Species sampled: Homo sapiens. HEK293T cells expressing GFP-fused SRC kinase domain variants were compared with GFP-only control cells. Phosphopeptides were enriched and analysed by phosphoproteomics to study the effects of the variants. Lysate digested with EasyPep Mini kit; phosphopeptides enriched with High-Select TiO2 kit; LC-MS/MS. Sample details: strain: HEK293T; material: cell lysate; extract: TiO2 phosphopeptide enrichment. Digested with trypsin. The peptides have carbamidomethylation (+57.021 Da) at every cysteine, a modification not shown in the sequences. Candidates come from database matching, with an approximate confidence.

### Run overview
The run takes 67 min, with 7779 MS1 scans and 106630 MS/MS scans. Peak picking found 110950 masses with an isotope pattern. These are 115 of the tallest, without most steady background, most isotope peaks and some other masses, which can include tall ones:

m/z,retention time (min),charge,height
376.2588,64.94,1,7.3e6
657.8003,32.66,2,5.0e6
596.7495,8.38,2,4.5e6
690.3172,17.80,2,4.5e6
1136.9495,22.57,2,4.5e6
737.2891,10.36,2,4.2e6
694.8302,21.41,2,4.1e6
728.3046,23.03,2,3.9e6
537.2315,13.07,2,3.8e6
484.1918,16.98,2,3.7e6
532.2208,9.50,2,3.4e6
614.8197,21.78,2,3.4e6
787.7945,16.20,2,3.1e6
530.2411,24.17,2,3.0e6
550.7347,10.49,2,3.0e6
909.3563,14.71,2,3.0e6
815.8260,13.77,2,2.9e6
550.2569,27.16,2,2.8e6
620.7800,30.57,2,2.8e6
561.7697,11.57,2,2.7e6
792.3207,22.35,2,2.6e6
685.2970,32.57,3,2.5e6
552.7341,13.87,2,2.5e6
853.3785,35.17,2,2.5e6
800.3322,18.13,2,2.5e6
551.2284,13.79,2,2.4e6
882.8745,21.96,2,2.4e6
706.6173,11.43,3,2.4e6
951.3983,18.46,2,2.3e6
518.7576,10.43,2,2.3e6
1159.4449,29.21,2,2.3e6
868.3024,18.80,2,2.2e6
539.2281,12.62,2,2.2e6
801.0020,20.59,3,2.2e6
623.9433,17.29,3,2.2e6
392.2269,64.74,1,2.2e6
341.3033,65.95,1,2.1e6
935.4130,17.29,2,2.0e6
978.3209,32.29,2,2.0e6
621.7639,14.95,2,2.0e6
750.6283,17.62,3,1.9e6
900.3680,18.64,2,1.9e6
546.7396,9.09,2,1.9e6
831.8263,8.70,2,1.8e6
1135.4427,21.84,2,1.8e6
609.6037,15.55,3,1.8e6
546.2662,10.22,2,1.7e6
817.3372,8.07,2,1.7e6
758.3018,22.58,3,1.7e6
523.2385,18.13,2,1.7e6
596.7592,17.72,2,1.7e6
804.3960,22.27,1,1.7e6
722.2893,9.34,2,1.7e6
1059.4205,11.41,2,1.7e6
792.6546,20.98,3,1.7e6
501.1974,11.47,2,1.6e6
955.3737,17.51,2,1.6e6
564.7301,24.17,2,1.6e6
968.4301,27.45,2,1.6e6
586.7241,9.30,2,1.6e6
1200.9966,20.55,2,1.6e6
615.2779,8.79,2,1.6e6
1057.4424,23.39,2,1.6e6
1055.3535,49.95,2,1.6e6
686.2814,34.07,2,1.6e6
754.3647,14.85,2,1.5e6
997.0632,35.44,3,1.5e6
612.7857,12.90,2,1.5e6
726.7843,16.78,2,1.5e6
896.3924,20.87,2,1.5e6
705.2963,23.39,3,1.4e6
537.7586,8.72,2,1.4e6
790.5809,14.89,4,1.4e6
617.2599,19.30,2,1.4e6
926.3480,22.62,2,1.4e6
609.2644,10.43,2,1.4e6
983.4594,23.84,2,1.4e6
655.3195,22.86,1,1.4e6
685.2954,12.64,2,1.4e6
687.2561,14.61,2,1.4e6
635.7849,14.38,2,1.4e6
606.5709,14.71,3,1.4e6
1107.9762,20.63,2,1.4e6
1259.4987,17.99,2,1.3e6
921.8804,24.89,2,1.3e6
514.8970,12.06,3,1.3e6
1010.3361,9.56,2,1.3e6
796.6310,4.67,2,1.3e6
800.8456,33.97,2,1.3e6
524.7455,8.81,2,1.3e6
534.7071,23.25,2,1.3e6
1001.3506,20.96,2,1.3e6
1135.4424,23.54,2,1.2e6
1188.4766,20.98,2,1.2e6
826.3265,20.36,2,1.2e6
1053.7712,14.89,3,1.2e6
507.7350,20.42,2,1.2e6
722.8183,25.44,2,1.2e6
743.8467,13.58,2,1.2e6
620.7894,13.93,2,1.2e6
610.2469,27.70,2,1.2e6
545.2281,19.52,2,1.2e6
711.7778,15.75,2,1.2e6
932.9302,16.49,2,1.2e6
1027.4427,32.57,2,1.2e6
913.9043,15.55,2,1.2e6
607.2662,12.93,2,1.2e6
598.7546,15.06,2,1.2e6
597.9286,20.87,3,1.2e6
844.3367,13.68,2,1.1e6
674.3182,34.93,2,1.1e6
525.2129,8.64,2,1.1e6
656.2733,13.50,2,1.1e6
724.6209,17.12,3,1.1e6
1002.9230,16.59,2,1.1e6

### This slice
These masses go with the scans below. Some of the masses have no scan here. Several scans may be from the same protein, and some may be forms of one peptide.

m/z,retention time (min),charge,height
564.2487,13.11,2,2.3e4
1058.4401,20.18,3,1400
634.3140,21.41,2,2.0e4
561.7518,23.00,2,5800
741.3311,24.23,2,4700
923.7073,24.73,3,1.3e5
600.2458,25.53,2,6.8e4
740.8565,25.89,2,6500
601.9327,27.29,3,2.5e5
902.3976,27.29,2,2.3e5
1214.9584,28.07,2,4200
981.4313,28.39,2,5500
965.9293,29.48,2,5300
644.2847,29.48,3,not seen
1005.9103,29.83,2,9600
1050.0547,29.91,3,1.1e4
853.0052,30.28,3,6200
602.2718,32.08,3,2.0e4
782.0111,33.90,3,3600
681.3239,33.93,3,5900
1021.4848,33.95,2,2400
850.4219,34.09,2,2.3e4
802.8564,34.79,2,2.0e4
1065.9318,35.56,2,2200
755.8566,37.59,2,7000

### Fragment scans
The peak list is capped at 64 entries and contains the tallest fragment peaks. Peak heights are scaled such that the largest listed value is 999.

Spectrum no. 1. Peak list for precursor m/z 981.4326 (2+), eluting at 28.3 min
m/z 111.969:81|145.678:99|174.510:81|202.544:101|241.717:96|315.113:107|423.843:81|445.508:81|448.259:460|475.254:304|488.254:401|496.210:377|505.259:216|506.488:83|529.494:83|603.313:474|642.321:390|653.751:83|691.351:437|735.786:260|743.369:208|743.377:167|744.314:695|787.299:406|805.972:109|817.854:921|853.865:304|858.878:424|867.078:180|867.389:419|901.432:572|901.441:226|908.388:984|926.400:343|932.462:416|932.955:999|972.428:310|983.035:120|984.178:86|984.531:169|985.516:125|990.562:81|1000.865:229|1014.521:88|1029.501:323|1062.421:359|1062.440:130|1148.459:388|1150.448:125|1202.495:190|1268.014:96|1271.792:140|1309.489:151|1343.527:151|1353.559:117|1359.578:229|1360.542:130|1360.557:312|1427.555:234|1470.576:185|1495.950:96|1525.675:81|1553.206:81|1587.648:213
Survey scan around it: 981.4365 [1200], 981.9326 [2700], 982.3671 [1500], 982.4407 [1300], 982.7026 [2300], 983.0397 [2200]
Shortlist:
- LDVFQSY[Phospho]QSATHEQTK | 0.99
From: Golgin subfamily A member 4 (GOLGA4, Q13439)
Peak identities: b4 at 475.254 | y4 at 505.259 | b5 at 603.313 | y5 at 642.321 | y12-NH3++ at 735.786 | y6 at 743.369 | y12++ at 744.314 | y13++ at 817.854 | y14-NH3++ at 858.878 | y14++ at 867.389 | y8 at 901.441 | b15++ at 908.388 | parent-H3PO4++ at 932.462 | parent-H2O++ at 972.428 | y9 at 1029.501 | b9 at 1148.459 | b10-NH3 at 1202.495 | y11 at 1359.578 | y12-NH3 at 1470.576

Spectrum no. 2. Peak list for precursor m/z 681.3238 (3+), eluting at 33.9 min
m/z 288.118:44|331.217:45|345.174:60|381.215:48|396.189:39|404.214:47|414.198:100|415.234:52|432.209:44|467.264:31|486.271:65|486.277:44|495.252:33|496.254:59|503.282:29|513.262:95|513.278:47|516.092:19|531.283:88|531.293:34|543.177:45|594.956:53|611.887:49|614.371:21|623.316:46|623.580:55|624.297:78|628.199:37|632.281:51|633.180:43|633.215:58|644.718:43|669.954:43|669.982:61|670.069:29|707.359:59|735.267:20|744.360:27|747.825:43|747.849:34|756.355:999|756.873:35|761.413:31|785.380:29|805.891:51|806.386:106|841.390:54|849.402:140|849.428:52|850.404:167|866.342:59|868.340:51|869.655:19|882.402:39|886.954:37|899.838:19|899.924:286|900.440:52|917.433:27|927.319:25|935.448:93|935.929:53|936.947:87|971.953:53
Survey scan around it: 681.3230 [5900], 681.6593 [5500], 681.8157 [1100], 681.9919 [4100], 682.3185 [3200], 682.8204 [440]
Shortlist:
- TAATSVPAY[Phospho]EPLDSLDRR | 0.85
From: RNA-binding protein 15 (RBM15, Q96T37)
Peak identities: y2 at 331.217 | b4 at 345.174 | a5 at 404.214 | b5-H2O at 414.198 | b5 at 432.209 | y8++ at 486.271 | a6 at 503.282 | b6-H2O at 513.262 | b6 at 531.283 | y6-NH3 at 744.360 | y12-NH3++ at 747.825 | y12++ at 756.355 | y13++ at 805.891 | y14++ at 849.402 | y15++ at 899.924 | y16++ at 935.448

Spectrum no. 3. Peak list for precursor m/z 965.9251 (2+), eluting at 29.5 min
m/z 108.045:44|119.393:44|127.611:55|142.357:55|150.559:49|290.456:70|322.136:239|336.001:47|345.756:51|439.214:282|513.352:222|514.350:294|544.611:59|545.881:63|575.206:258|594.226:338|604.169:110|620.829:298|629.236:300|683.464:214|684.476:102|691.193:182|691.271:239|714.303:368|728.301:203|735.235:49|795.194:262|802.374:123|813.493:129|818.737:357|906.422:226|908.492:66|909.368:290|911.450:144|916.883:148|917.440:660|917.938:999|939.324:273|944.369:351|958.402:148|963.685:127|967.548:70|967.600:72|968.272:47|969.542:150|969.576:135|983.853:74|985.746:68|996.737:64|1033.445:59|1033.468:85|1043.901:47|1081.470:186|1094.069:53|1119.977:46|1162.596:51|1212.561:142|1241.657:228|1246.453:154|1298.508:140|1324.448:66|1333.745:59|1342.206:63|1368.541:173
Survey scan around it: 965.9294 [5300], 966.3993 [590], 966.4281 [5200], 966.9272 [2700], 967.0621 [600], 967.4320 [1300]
Shortlist:
- S[Phospho]SFSSDPDESEGIPLKR | 0.30
- SSFS[Phospho]SDPDESEGIPLKR | 0.10
- SSFSS[Phospho]DPDESEGIPLKR | 0.10
Too few site-determining ions to place the modification firmly.
From: Isoform Short of Proliferation marker protein Ki-67 (MKI67, P46013-2), if the peptide is right
Peak identities, taking the likeliest candidate: y4 at 513.352 | y11++ at 620.829 | y6 at 683.464 | b6 at 691.193

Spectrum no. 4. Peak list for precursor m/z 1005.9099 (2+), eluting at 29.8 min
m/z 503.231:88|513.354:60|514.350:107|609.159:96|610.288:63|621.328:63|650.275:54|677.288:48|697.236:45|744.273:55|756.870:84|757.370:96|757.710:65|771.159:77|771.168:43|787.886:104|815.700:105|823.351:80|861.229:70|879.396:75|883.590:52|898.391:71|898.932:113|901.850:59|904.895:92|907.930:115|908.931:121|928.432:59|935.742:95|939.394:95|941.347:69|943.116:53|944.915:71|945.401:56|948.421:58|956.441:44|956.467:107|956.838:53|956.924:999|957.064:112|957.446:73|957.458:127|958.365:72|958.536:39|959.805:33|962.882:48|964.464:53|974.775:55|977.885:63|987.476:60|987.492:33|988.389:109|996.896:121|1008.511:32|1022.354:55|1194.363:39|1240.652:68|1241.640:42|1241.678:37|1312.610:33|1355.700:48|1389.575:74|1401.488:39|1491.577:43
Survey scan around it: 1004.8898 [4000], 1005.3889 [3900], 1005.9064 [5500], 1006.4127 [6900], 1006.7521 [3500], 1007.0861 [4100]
Shortlist:
- S[Phospho]SFSS[Phospho]DPDESEGIPLKR | 0.20
- S[Phospho]S[Phospho]FSSDPDESEGIPLKR | 0.15
- S[Phospho]SFS[Phospho]SDPDESEGIPLKR | 0.10
Too few site-determining ions to place the modification firmly.
From: Isoform Short of Proliferation marker protein Ki-67 (MKI67, P46013-2), if the peptide is right
Peak identities, taking the likeliest candidate: y4 at 513.354 | b6 at 771.159 | parent-H3PO4++ at 956.924 | parent-H2O++ at 996.896 | y11 at 1240.652 | y12 at 1355.700

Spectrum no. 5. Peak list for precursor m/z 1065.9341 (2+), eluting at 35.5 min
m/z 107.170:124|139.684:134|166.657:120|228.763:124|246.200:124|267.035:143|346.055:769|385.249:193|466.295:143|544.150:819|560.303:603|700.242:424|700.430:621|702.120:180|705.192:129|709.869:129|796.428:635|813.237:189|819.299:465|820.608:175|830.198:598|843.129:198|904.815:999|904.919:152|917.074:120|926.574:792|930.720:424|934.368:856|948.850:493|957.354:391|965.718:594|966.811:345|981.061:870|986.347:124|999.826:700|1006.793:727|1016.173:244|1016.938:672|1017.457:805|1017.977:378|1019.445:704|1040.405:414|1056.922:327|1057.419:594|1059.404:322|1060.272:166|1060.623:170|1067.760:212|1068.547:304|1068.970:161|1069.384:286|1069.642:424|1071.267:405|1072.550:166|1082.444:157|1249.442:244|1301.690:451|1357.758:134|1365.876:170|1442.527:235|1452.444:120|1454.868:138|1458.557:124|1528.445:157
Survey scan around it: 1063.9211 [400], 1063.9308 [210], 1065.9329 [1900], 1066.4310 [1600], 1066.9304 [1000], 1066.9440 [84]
Shortlist:
- GMDS[Phospho]EDDLRDEVEDAVQK | 0.60
From: OTU domain-containing protein 3 (OTUD3, Q5T2D3), if the peptide is right
Peak identities: y5 at 560.303 | b7 at 830.198 | parent-H3PO4++ at 1016.938 | parent-H2O++ at 1056.922 | parent-NH3++ at 1057.419 | y11 at 1301.690 | b12 at 1442.527

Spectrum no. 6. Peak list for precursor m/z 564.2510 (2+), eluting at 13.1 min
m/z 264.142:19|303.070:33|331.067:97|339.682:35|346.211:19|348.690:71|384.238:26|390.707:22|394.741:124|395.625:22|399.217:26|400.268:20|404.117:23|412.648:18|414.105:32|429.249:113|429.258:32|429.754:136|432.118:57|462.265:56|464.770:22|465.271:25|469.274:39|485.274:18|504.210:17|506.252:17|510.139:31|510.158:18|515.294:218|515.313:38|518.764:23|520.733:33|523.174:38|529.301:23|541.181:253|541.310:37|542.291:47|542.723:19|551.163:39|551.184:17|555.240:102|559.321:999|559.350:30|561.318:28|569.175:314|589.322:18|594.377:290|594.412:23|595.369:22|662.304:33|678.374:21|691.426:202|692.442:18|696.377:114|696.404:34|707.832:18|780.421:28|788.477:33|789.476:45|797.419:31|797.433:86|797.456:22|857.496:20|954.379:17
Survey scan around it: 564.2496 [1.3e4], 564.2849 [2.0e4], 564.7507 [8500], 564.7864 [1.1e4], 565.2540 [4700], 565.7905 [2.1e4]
Shortlist:
- SY[Phospho]THPSSLR | 0.95
From: Zinc finger protein ZIC 5 (ZIC5, Q96T25) (or a close relative)
Peak identities: a2 at 303.070 | b2 at 331.067 | y6-H2O++ at 339.682 | y6++ at 348.690 | y7-NH3++ at 390.707 | y7++ at 399.217 | a3 at 404.117 | b3-H2O at 414.105 | b3 at 432.118 | y4 at 462.265 | y8++ at 520.733 | a4 at 541.181 | y5-H2O at 541.310 | y5-NH3 at 542.291 | b4-H2O at 551.163 | parent-H2O++ at 555.240 | y5 at 559.321 | b4 at 569.175 | y6-H2O at 678.374 | y6 at 696.377 | y7 at 797.433

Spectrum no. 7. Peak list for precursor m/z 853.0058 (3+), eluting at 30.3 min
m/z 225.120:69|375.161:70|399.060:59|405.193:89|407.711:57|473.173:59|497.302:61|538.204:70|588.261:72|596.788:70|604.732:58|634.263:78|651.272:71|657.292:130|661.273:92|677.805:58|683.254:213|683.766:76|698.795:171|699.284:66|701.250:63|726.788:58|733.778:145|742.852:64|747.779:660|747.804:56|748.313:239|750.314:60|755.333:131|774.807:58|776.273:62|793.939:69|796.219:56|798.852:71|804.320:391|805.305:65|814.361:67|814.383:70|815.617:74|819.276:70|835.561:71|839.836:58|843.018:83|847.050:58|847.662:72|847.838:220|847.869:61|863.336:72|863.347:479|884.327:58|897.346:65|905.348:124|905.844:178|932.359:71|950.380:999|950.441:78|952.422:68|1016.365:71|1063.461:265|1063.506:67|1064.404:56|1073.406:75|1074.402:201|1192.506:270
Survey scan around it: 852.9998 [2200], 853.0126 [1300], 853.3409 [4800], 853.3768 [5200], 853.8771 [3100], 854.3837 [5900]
Shortlist:
- KASS[Phospho]DMSASAGYEEISDPDMEEK | 0.30
- KASSDMS[Phospho]ASAGYEEISDPDMEEK | 0.30
- KAS[Phospho]SDMSASAGYEEISDPDMEEK | 0.25
- KASSDMSAS[Phospho]AGYEEISDPDMEEK | 0.15
Too few site-determining ions to place the modification firmly.
From: SH3 and PX domain-containing protein 2B (SH3PXD2B, A1X283)
Peak identities, taking the likeliest candidate: y3 at 405.193 | b9++ at 473.173 | b13-H3PO4++ at 634.263 | y5 at 651.272 | y11++ at 661.273 | b13++ at 683.254 | b14-H3PO4++ at 698.795 | b14++ at 747.779 | y6 at 748.313 | b15-H3PO4++ at 755.333 | b16-H3PO4++ at 798.852 | b15++ at 804.320 | b16++ at 847.838 | y7 at 863.347 | b17++ at 905.348 | b17++ isotope at 905.844 | y8-H2O at 932.359 | y8 at 950.380 | b10 at 1016.365 | y9 at 1063.461 | b11 at 1073.406 | y10 at 1192.506

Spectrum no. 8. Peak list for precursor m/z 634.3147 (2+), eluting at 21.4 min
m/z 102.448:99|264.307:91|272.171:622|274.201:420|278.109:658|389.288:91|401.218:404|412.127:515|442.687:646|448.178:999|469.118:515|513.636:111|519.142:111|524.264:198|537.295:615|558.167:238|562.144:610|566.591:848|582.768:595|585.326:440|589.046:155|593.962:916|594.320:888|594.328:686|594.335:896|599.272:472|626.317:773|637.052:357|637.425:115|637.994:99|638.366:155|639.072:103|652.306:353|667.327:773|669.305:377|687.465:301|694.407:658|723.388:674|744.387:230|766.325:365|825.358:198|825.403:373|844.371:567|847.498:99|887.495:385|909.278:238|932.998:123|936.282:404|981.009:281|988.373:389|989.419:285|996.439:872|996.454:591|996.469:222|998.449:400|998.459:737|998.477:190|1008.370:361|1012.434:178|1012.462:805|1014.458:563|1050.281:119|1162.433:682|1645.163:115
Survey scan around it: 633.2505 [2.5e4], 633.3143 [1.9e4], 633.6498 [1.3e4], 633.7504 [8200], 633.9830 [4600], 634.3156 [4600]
Shortlist:
- VRPAY[Phospho]SLEPR | 0.90
From: RNA-binding protein 15 (RBM15, Q96T37)
Peak identities: y2 at 272.171 | y3 at 401.218 | parent-H3PO4++ at 585.326 | y6 at 844.371 | b8 at 996.454 | y8 at 1012.462

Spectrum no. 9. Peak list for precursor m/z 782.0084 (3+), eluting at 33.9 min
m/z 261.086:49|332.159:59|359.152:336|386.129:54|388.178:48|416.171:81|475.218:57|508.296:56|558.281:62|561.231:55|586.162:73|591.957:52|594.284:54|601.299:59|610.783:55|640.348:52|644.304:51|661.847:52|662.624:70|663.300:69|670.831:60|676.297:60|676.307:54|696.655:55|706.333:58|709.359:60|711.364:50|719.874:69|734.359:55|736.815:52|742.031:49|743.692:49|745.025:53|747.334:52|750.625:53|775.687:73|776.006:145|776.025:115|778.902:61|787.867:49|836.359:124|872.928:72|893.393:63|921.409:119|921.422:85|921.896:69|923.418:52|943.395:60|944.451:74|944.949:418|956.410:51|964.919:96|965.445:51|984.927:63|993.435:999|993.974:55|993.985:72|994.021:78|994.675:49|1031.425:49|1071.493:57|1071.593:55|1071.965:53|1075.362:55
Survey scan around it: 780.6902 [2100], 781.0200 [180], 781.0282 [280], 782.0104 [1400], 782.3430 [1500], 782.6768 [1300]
Shortlist:
- DSGVGSGLEAQESWERLS[Phospho]DGGK | 0.60
- DSGVGSGLEAQES[Phospho]WERLSDGGK | 0.25
Too few site-determining ions to place the modification firmly.
From: Sterol regulatory element-binding protein cleavage-activating protein (SCAP, Q12770)
Peak identities, taking the likeliest candidate: b4 at 359.152 | b5 at 416.171 | y6-H3PO4 at 558.281 | parent-H2O+++ at 776.006 | y14++ at 836.359 | y16++ at 921.409 | y18-H3PO4++ at 944.451 | y17-NH3++ at 956.410 | y17++ at 964.919 | b18++ at 984.927 | y18++ at 993.435 | y19-H3PO4++ at 993.974 | y20++ at 1071.493

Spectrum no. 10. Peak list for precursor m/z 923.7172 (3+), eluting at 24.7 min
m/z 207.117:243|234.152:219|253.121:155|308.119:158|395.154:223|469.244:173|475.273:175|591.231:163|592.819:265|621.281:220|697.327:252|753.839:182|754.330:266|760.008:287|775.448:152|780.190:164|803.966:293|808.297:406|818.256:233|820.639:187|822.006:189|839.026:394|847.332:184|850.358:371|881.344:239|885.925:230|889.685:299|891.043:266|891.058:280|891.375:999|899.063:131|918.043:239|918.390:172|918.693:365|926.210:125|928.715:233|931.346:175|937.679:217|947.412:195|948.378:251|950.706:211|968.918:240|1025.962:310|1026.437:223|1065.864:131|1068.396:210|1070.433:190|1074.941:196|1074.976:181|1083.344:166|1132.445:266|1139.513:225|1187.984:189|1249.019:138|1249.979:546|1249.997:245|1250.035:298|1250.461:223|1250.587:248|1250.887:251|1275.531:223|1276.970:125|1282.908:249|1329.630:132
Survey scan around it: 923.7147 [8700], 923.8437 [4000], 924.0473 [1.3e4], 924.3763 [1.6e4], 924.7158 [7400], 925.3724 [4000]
Shortlist:
- GYSSPEPDIQDSSGSEAQS[Phospho]VKPS[Phospho]TR | 0.25
- GYSSPEPDIQDSSGS[Phospho]EAQS[Phospho]VKPSTR | 0.15
- GYSSPEPDIQDSSGSEAQS[Phospho]VKPST[Phospho]R | 0.10
- GYSSPEPDIQDSSGSEAQSVKPS[Phospho]T[Phospho]R | 0.10
Too few site-determining ions to place the modification firmly.
From: Oxysterol-binding protein-related protein 8 (OSBPL8, Q9BZF1), if the peptide is right
Peak identities, taking the likeliest candidate: b3 at 308.119 | b4 at 395.154 | parent-H3PO4+++ at 891.058 | parent-NH3+++ at 918.043 | y17++ at 968.918 | y19-H3PO4++ at 1025.962 | y18++ at 1026.437 | y19++ at 1074.941 | y21++ at 1187.984 | b24-H3PO4++ at 1249.019

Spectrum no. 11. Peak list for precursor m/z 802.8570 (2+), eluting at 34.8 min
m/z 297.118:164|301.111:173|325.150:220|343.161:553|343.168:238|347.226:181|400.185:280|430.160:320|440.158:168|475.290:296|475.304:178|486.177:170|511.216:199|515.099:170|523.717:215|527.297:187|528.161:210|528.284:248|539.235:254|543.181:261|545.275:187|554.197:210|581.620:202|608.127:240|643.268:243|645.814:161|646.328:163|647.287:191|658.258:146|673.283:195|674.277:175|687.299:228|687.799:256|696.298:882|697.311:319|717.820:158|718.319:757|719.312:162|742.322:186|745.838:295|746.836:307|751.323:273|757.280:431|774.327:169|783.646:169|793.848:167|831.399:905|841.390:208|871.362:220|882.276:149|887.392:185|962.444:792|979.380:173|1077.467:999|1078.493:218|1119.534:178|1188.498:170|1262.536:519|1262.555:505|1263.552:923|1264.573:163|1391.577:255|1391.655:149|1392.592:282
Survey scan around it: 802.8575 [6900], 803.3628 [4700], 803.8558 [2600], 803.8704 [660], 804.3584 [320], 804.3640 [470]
Shortlist:
- NVEGQDMLY[Phospho]QSLK | 0.99
From: AP-2 complex subunit beta (AP2B1, P63010) (or a close relative)
Peak identities: b3-H2O at 325.150 | b3 at 343.161 | y3 at 347.226 | b4 at 400.185 | y4 at 475.290 | b5-NH3 at 511.216 | y8++ at 539.235 | b6 at 643.268 | y11-H2O++ at 687.299 | y11-NH3++ at 687.799 | y11++ at 696.298 | y5 at 718.319 | y12++ at 745.838 | b7-NH3 at 757.280 | parent-H2O++ at 793.848 | y6 at 831.399 | b8 at 887.392 | y7 at 962.444 | y8 at 1077.467 | y9-NH3 at 1188.498 | y10 at 1262.555 | y11 at 1391.577

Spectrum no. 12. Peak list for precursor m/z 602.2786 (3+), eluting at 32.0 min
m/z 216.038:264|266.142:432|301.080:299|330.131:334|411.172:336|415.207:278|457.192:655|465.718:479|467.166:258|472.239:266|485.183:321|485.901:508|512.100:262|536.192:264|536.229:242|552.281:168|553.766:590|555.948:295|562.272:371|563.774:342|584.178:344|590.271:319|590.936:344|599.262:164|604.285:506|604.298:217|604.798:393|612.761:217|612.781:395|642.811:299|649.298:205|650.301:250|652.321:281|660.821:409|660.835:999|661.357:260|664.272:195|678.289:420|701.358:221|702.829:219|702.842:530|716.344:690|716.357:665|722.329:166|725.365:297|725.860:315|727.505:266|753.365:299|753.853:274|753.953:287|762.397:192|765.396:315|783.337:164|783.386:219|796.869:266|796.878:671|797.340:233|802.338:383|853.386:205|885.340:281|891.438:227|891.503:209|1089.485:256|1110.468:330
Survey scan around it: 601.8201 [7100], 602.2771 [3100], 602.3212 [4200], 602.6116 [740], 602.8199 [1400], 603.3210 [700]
Shortlist:
- Y[Phospho]LQLTQSELSSYHR | 0.99
From: Tetratricopeptide repeat protein 9C (TTC9C, Q8N5M4)
Peak identities: a1 at 216.038 | a3 at 457.192 | b3-H2O at 467.166 | b3 at 485.183 | y9++ at 553.766 | y4 at 562.272 | y10++ at 604.285 | y5 at 649.298 | y11-NH3++ at 652.321 | y11++ at 660.835 | y12-NH3++ at 716.344 | y6 at 762.397 | y7 at 891.438 | y9-NH3 at 1089.485

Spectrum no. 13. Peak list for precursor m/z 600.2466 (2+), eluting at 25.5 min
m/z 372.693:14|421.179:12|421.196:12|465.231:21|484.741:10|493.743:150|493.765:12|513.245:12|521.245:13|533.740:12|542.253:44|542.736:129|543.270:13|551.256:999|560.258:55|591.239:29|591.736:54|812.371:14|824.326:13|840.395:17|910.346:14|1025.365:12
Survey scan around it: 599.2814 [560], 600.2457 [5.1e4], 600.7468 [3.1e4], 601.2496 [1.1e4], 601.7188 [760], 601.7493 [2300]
Shortlist:
- DGWS[Phospho]LDRDR | 0.99
From: RNA-binding protein 15 (RBM15, Q96T37)
Peak identities: y6++ at 421.179 | y7-H3PO4++ at 465.231 | y8-H3PO4++ at 493.743 | y8++ at 542.736 | y4-H2O at 543.270 | parent-H3PO4++ at 551.256 | parent-H2O++ at 591.239 | parent-NH3++ at 591.736 | b7-H3PO4 at 812.371 | y6-NH3 at 824.326 | b7 at 910.346 | b8 at 1025.365

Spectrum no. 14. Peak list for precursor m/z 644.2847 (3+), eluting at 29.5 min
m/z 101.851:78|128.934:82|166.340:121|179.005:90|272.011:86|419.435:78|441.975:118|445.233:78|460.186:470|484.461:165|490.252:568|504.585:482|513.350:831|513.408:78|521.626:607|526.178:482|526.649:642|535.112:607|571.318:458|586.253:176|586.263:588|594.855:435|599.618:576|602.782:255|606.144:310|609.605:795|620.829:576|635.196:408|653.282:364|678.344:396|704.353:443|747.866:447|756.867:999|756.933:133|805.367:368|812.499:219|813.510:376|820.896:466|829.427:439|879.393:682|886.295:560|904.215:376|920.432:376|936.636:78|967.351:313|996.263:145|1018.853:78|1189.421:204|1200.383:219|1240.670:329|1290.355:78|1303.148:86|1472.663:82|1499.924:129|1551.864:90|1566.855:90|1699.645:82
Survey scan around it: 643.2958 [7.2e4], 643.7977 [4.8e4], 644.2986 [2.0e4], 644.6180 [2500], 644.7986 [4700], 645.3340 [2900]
Shortlist:
- SSFS[Phospho]SDPDESEGIPLKR | 0.30
- S[Phospho]SFSSDPDESEGIPLKR | 0.25
- SS[Phospho]FSSDPDESEGIPLKR | 0.20
- SSFSS[Phospho]DPDESEGIPLKR | 0.10
Too few site-determining ions to place the modification firmly.
From: Isoform Short of Proliferation marker protein Ki-67 (MKI67, P46013-2)
Peak identities, taking the likeliest candidate: y4 at 513.350 | y15+++ at 586.263 | y11++ at 620.829 | y12++ at 678.344 | y14++ at 805.367 | y7 at 812.499 | y11 at 1240.670

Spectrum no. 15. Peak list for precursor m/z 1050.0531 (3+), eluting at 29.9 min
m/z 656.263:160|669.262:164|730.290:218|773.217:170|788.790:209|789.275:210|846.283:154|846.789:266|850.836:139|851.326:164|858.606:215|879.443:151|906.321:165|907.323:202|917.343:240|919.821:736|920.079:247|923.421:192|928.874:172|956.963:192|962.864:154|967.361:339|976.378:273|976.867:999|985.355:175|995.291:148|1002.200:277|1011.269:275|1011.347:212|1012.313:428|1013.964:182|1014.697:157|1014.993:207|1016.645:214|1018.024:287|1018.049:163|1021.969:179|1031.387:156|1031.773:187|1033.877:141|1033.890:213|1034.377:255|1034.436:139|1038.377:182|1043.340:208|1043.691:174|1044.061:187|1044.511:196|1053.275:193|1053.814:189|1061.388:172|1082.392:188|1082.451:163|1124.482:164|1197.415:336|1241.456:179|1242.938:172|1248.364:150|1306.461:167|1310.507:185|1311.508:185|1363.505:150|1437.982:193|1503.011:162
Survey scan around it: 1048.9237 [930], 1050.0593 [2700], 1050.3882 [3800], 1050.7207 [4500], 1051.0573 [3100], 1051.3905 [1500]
Shortlist:
- S[Phospho]QLDDHPESDDEENFIDANDDEDM[Oxidation]EK | 0.70
- SQLDDHPES[Phospho]DDEENFIDANDDEDM[Oxidation]EK | 0.20
Too few site-determining ions to place the modification firmly.
From: CCAAT/enhancer-binding protein zeta (CEBPZ, Q03701)
Peak identities, taking the likeliest candidate: b13++ at 789.275 | b14++ at 846.283 | b14++ isotope at 846.789 | y14++ at 850.836 | b15++ at 919.821 | b16-H2O++ at 967.361 | b16++ at 976.378 | y8 at 1011.347 | b17++ at 1033.877 | b17++ isotope at 1034.377 | parent-H2O+++ at 1044.061 | y9 at 1082.392 | y10 at 1197.415 | b21++ at 1241.456 | y11 at 1310.507 | y11 isotope at 1311.508 | b23++ at 1363.505

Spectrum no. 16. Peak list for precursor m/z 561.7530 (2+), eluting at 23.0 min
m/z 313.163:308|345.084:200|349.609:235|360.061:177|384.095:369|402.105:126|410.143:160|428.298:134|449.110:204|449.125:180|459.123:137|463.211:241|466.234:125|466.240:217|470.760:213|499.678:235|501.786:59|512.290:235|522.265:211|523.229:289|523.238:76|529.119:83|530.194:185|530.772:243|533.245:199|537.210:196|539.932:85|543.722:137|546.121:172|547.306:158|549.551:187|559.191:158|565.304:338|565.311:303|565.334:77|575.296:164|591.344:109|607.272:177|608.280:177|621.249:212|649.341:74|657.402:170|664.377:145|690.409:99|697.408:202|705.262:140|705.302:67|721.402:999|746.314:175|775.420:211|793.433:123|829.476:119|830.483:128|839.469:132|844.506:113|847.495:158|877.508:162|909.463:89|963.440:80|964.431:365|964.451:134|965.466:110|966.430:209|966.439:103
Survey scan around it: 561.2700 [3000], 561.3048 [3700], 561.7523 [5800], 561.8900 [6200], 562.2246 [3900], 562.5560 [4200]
Shortlist:
- GTY[Phospho]GVVYAGR | 0.99
From: Mitogen-activated protein kinase kinase kinase 6 (MAP3K6, O95382)
Peak identities: b3-H2O at 384.095 | b3 at 402.105 | b4 at 459.123 | y4 at 466.240 | y9++ at 533.245 | y5 at 565.311 | y6 at 664.377 | y7 at 721.402 | y8 at 964.431

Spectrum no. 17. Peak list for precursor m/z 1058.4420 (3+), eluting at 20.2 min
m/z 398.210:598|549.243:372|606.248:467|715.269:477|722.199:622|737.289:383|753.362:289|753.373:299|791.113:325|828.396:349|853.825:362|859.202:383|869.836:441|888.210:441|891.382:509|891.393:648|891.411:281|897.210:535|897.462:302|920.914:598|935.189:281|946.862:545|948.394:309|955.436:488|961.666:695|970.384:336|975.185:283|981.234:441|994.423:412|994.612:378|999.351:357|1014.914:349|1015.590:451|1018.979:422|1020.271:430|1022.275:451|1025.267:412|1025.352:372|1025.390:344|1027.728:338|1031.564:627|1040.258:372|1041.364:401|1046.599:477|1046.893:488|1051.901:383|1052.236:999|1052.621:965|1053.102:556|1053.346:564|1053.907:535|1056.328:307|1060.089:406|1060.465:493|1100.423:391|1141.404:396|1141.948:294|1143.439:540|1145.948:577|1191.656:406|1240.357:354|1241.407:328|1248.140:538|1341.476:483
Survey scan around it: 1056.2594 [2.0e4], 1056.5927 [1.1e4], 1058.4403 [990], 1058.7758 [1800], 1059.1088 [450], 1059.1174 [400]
Shortlist: none found

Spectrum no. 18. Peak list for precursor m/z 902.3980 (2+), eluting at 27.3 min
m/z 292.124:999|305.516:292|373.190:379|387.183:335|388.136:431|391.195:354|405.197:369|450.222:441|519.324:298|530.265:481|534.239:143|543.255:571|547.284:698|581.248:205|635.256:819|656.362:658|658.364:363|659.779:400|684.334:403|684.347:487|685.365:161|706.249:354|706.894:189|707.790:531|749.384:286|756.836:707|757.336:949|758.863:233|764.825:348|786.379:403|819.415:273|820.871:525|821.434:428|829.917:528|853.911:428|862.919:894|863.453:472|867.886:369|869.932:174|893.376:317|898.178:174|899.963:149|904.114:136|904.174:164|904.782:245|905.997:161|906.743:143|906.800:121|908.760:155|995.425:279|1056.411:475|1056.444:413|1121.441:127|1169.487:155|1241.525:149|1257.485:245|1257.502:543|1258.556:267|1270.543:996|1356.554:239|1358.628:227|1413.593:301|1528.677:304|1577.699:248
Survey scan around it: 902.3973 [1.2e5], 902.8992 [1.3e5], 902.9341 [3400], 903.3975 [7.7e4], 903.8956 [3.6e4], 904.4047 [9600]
Shortlist:
- YQVGVHY[Phospho]ELTEEEK | 0.99
From: Cytoplasmic dynein 1 heavy chain 1 (DYNC1H1, Q14204)
Peak identities: b2 at 292.124 | b3-H2O at 373.190 | y3-H2O at 387.183 | internal EEE at 388.136 | b3 at 391.195 | y3 at 405.197 | b5-NH3 at 530.265 | y4 at 534.239 | b5 at 547.284 | b6 at 684.347 | y12++ at 756.836 | y12++ isotope at 757.336 | b12++ at 764.825 | y13++ at 820.871 | parent-H2O++ at 893.376 | b8 at 1056.411 | b9 at 1169.487 | y9 at 1257.502 | b10 at 1270.543 | y10 at 1356.554 | y11 at 1413.593

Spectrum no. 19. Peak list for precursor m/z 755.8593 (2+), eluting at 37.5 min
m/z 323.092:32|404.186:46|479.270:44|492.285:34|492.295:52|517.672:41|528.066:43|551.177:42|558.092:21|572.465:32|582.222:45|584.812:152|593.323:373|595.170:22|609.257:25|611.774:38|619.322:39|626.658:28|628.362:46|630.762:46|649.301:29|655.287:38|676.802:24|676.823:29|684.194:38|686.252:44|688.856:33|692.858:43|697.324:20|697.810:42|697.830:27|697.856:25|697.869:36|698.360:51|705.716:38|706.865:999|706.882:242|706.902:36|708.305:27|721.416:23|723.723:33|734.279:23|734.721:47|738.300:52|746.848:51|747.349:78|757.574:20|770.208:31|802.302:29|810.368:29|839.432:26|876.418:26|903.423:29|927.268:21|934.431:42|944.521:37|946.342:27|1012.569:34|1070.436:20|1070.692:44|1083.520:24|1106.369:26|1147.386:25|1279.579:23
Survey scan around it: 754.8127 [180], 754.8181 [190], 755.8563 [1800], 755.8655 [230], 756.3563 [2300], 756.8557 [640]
Shortlist: unidentified

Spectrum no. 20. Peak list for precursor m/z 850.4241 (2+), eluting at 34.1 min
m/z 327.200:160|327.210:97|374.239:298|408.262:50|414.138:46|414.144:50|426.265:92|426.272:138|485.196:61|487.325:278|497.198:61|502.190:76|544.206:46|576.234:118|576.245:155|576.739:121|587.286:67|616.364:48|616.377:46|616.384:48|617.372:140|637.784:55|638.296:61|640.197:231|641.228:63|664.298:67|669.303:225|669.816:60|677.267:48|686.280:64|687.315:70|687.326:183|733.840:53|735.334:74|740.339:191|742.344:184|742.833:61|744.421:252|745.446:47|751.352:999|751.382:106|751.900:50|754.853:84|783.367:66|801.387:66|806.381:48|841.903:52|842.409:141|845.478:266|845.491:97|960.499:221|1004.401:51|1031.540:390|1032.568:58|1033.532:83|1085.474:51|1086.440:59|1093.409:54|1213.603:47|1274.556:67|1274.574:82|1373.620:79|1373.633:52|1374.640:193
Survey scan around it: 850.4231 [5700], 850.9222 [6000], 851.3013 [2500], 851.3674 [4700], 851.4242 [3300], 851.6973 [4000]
Shortlist:
- VVQVY[Phospho]ADTQEINLK | 0.99
From: E3 ubiquitin-protein ligase TRIM33 (TRIM33, Q9UPN9)
Peak identities: b3 at 327.200 | y3 at 374.239 | b4-H2O at 408.262 | internal VY[Phospho]A at 414.144 | b4 at 426.272 | y4 at 487.325 | y5 at 616.364 | y10++ at 637.784 | b5 at 669.303 | y11++ at 687.326 | b6 at 740.339 | y12-H2O++ at 742.344 | y12-NH3++ at 742.833 | y6 at 744.421 | y12++ at 751.352 | parent-NH3++ at 841.903 | y7 at 845.478 | y8 at 960.499 | y9 at 1031.540 | y10 at 1274.574 | y11 at 1373.633

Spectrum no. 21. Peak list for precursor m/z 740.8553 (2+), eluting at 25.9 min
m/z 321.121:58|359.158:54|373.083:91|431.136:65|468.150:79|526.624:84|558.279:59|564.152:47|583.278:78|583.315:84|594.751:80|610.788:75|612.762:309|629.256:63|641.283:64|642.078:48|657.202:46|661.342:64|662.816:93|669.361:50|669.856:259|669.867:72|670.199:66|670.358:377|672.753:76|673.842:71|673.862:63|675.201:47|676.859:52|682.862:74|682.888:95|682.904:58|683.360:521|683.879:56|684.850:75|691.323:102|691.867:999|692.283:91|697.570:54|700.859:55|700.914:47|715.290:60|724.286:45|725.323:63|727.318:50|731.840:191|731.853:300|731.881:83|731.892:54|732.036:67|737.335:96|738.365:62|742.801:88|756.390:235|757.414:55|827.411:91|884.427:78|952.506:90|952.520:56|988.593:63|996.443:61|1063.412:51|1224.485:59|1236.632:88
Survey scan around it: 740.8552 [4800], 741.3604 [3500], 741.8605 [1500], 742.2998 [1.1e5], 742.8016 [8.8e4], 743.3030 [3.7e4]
Shortlist:
- EIREDLPVNTS[Phospho]K | 0.55
- EIREDLPVNT[Phospho]SK | 0.35
Too few site-determining ions to place the modification firmly.
From: Protein LYRIC (MTDH, Q86UE4)
Peak identities, taking the likeliest candidate: y10-H2O++ at 610.788 | parent-H3PO4++ at 691.867 | y6 at 725.323 | parent-H2O++ at 731.853 | b6-H2O at 738.365 | b6 at 756.390 | b8 at 952.506 | b11-H3PO4 at 1236.632

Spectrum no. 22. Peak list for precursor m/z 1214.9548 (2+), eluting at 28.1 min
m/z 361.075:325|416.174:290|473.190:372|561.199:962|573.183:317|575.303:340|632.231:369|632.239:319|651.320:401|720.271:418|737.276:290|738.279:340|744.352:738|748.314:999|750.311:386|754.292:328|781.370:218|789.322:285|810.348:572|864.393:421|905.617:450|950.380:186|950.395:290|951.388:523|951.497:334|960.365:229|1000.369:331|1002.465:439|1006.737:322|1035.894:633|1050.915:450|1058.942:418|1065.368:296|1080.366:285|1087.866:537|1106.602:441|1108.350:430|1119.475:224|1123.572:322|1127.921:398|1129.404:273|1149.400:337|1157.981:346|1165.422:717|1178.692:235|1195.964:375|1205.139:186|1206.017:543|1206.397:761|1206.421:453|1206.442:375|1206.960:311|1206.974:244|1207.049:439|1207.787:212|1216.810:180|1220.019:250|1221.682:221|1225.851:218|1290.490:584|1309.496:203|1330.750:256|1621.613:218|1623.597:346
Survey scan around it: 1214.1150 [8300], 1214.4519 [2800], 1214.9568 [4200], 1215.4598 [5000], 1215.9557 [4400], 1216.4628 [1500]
Shortlist:
- ASSDMSASAGY[Phospho]EEISDPDMEEK | 0.60
From: SH3 and PX domain-containing protein 2B (SH3PXD2B, A1X283), if the peptide is right
Peak identities: b6-H2O at 561.199 | b7-H2O at 632.231 | b8 at 737.276 | y6 at 748.314 | y8 at 950.380 | y17-H2O++ at 960.365 | a11 at 1080.366 | b11 at 1108.350 | parent-NH3++ at 1206.442 | y13 at 1621.613

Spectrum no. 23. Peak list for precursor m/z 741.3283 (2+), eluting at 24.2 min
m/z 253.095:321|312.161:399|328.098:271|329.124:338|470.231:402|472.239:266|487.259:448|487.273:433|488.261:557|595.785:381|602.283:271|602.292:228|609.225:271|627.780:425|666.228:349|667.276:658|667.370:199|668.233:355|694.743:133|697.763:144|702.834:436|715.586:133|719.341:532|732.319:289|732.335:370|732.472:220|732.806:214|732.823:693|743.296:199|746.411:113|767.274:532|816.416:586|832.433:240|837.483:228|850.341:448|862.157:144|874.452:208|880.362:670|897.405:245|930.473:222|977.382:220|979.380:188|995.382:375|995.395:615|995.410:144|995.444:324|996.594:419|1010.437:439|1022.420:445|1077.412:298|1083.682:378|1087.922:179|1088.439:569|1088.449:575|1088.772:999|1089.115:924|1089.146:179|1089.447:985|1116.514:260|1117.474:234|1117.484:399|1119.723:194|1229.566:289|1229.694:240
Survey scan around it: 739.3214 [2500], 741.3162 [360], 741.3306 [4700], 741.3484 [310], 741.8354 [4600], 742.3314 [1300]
Shortlist:
- DHLY[Phospho]GTLDPNTR | 0.85
From: Cytoplasmic dynein 1 heavy chain 1 (DYNC1H1, Q14204)
Peak identities: b2 at 253.095 | y4-NH3 at 470.231 | y4 at 487.259 | y5 at 602.292 | b5 at 666.228 | parent-H2O++ at 732.319 | parent-NH3++ at 732.806 | b6 at 767.274 | y7 at 816.416 | b7 at 880.362 | b8-H2O at 977.382 | b8 at 995.382 | y10 at 1229.566

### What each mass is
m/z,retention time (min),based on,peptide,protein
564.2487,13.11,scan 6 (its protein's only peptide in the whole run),SY[Phospho]THPSSLR,ZIC5 (or a close relative) (rests on one peptide)
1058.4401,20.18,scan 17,unlabelled,-
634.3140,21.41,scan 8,VRPAY[Phospho]SLEPR,RBM15
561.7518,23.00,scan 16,GTY[Phospho]GVVYAGR,MAP3K6
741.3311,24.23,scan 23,DHLY[Phospho]GTLDPNTR,DYNC1H1
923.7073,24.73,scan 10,GYSSPEPDIQDSSGSEAQS[Phospho]VKPS[Phospho]TR (only a guess),"OSBPL8, if the peptide is right"
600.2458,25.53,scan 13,DGWS[Phospho]LDRDR,RBM15
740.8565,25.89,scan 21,EIREDLPVNTS[Phospho]K (site uncertain),MTDH
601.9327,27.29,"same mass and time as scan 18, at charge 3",YQVGVHY[Phospho]ELTEEEK,DYNC1H1
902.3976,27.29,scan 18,YQVGVHY[Phospho]ELTEEEK,DYNC1H1
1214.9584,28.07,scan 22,ASSDMSASAGY[Phospho]EEISDPDMEEK (uncertain),"SH3PXD2B, if the peptide is right"
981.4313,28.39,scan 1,LDVFQSY[Phospho]QSATHEQTK,GOLGA4
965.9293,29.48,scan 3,S[Phospho]SFSSDPDESEGIPLKR (only a guess),"MKI67, if the peptide is right"
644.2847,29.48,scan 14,SSFS[Phospho]SDPDESEGIPLKR (site uncertain),MKI67
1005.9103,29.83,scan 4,S[Phospho]SFSS[Phospho]DPDESEGIPLKR (only a guess),"MKI67, if the peptide is right"
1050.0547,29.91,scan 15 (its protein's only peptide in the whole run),S[Phospho]QLDDHPESDDEENFIDANDDEDM[Oxidation]EK (site uncertain),CEBPZ (rests on one peptide)
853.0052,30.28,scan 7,KASS[Phospho]DMSASAGYEEISDPDMEEK (site uncertain),SH3PXD2B
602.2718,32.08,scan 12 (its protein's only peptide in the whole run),Y[Phospho]LQLTQSELSSYHR,TTC9C (rests on one peptide)
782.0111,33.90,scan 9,DSGVGSGLEAQESWERLS[Phospho]DGGK (site uncertain),SCAP
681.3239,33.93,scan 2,TAATSVPAY[Phospho]EPLDSLDRR,RBM15
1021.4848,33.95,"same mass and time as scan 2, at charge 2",TAATSVPAY[Phospho]EPLDSLDRR,RBM15
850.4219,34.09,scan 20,VVQVY[Phospho]ADTQEINLK,TRIM33
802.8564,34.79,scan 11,NVEGQDMLY[Phospho]QSLK,AP2B1 (or a close relative)
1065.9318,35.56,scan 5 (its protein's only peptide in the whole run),GMDS[Phospho]EDDLRDEVEDAVQK (uncertain),"OTUD3, if the peptide is right (rests on one peptide)"
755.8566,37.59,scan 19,unlabelled,-

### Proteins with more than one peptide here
- Scans 2, 8 and 13: 3 peptides of RNA-binding protein 15 (RBM15, Q96T37). These scans cover residues 339-348, 600-617 and 619-627 of its 977 residues.
- Scans 18 and 23: 2 peptides of Cytoplasmic dynein 1 heavy chain 1 (DYNC1H1, Q14204). These scans cover residues 1004-1017 and 2262-2273 of its 4646 residues.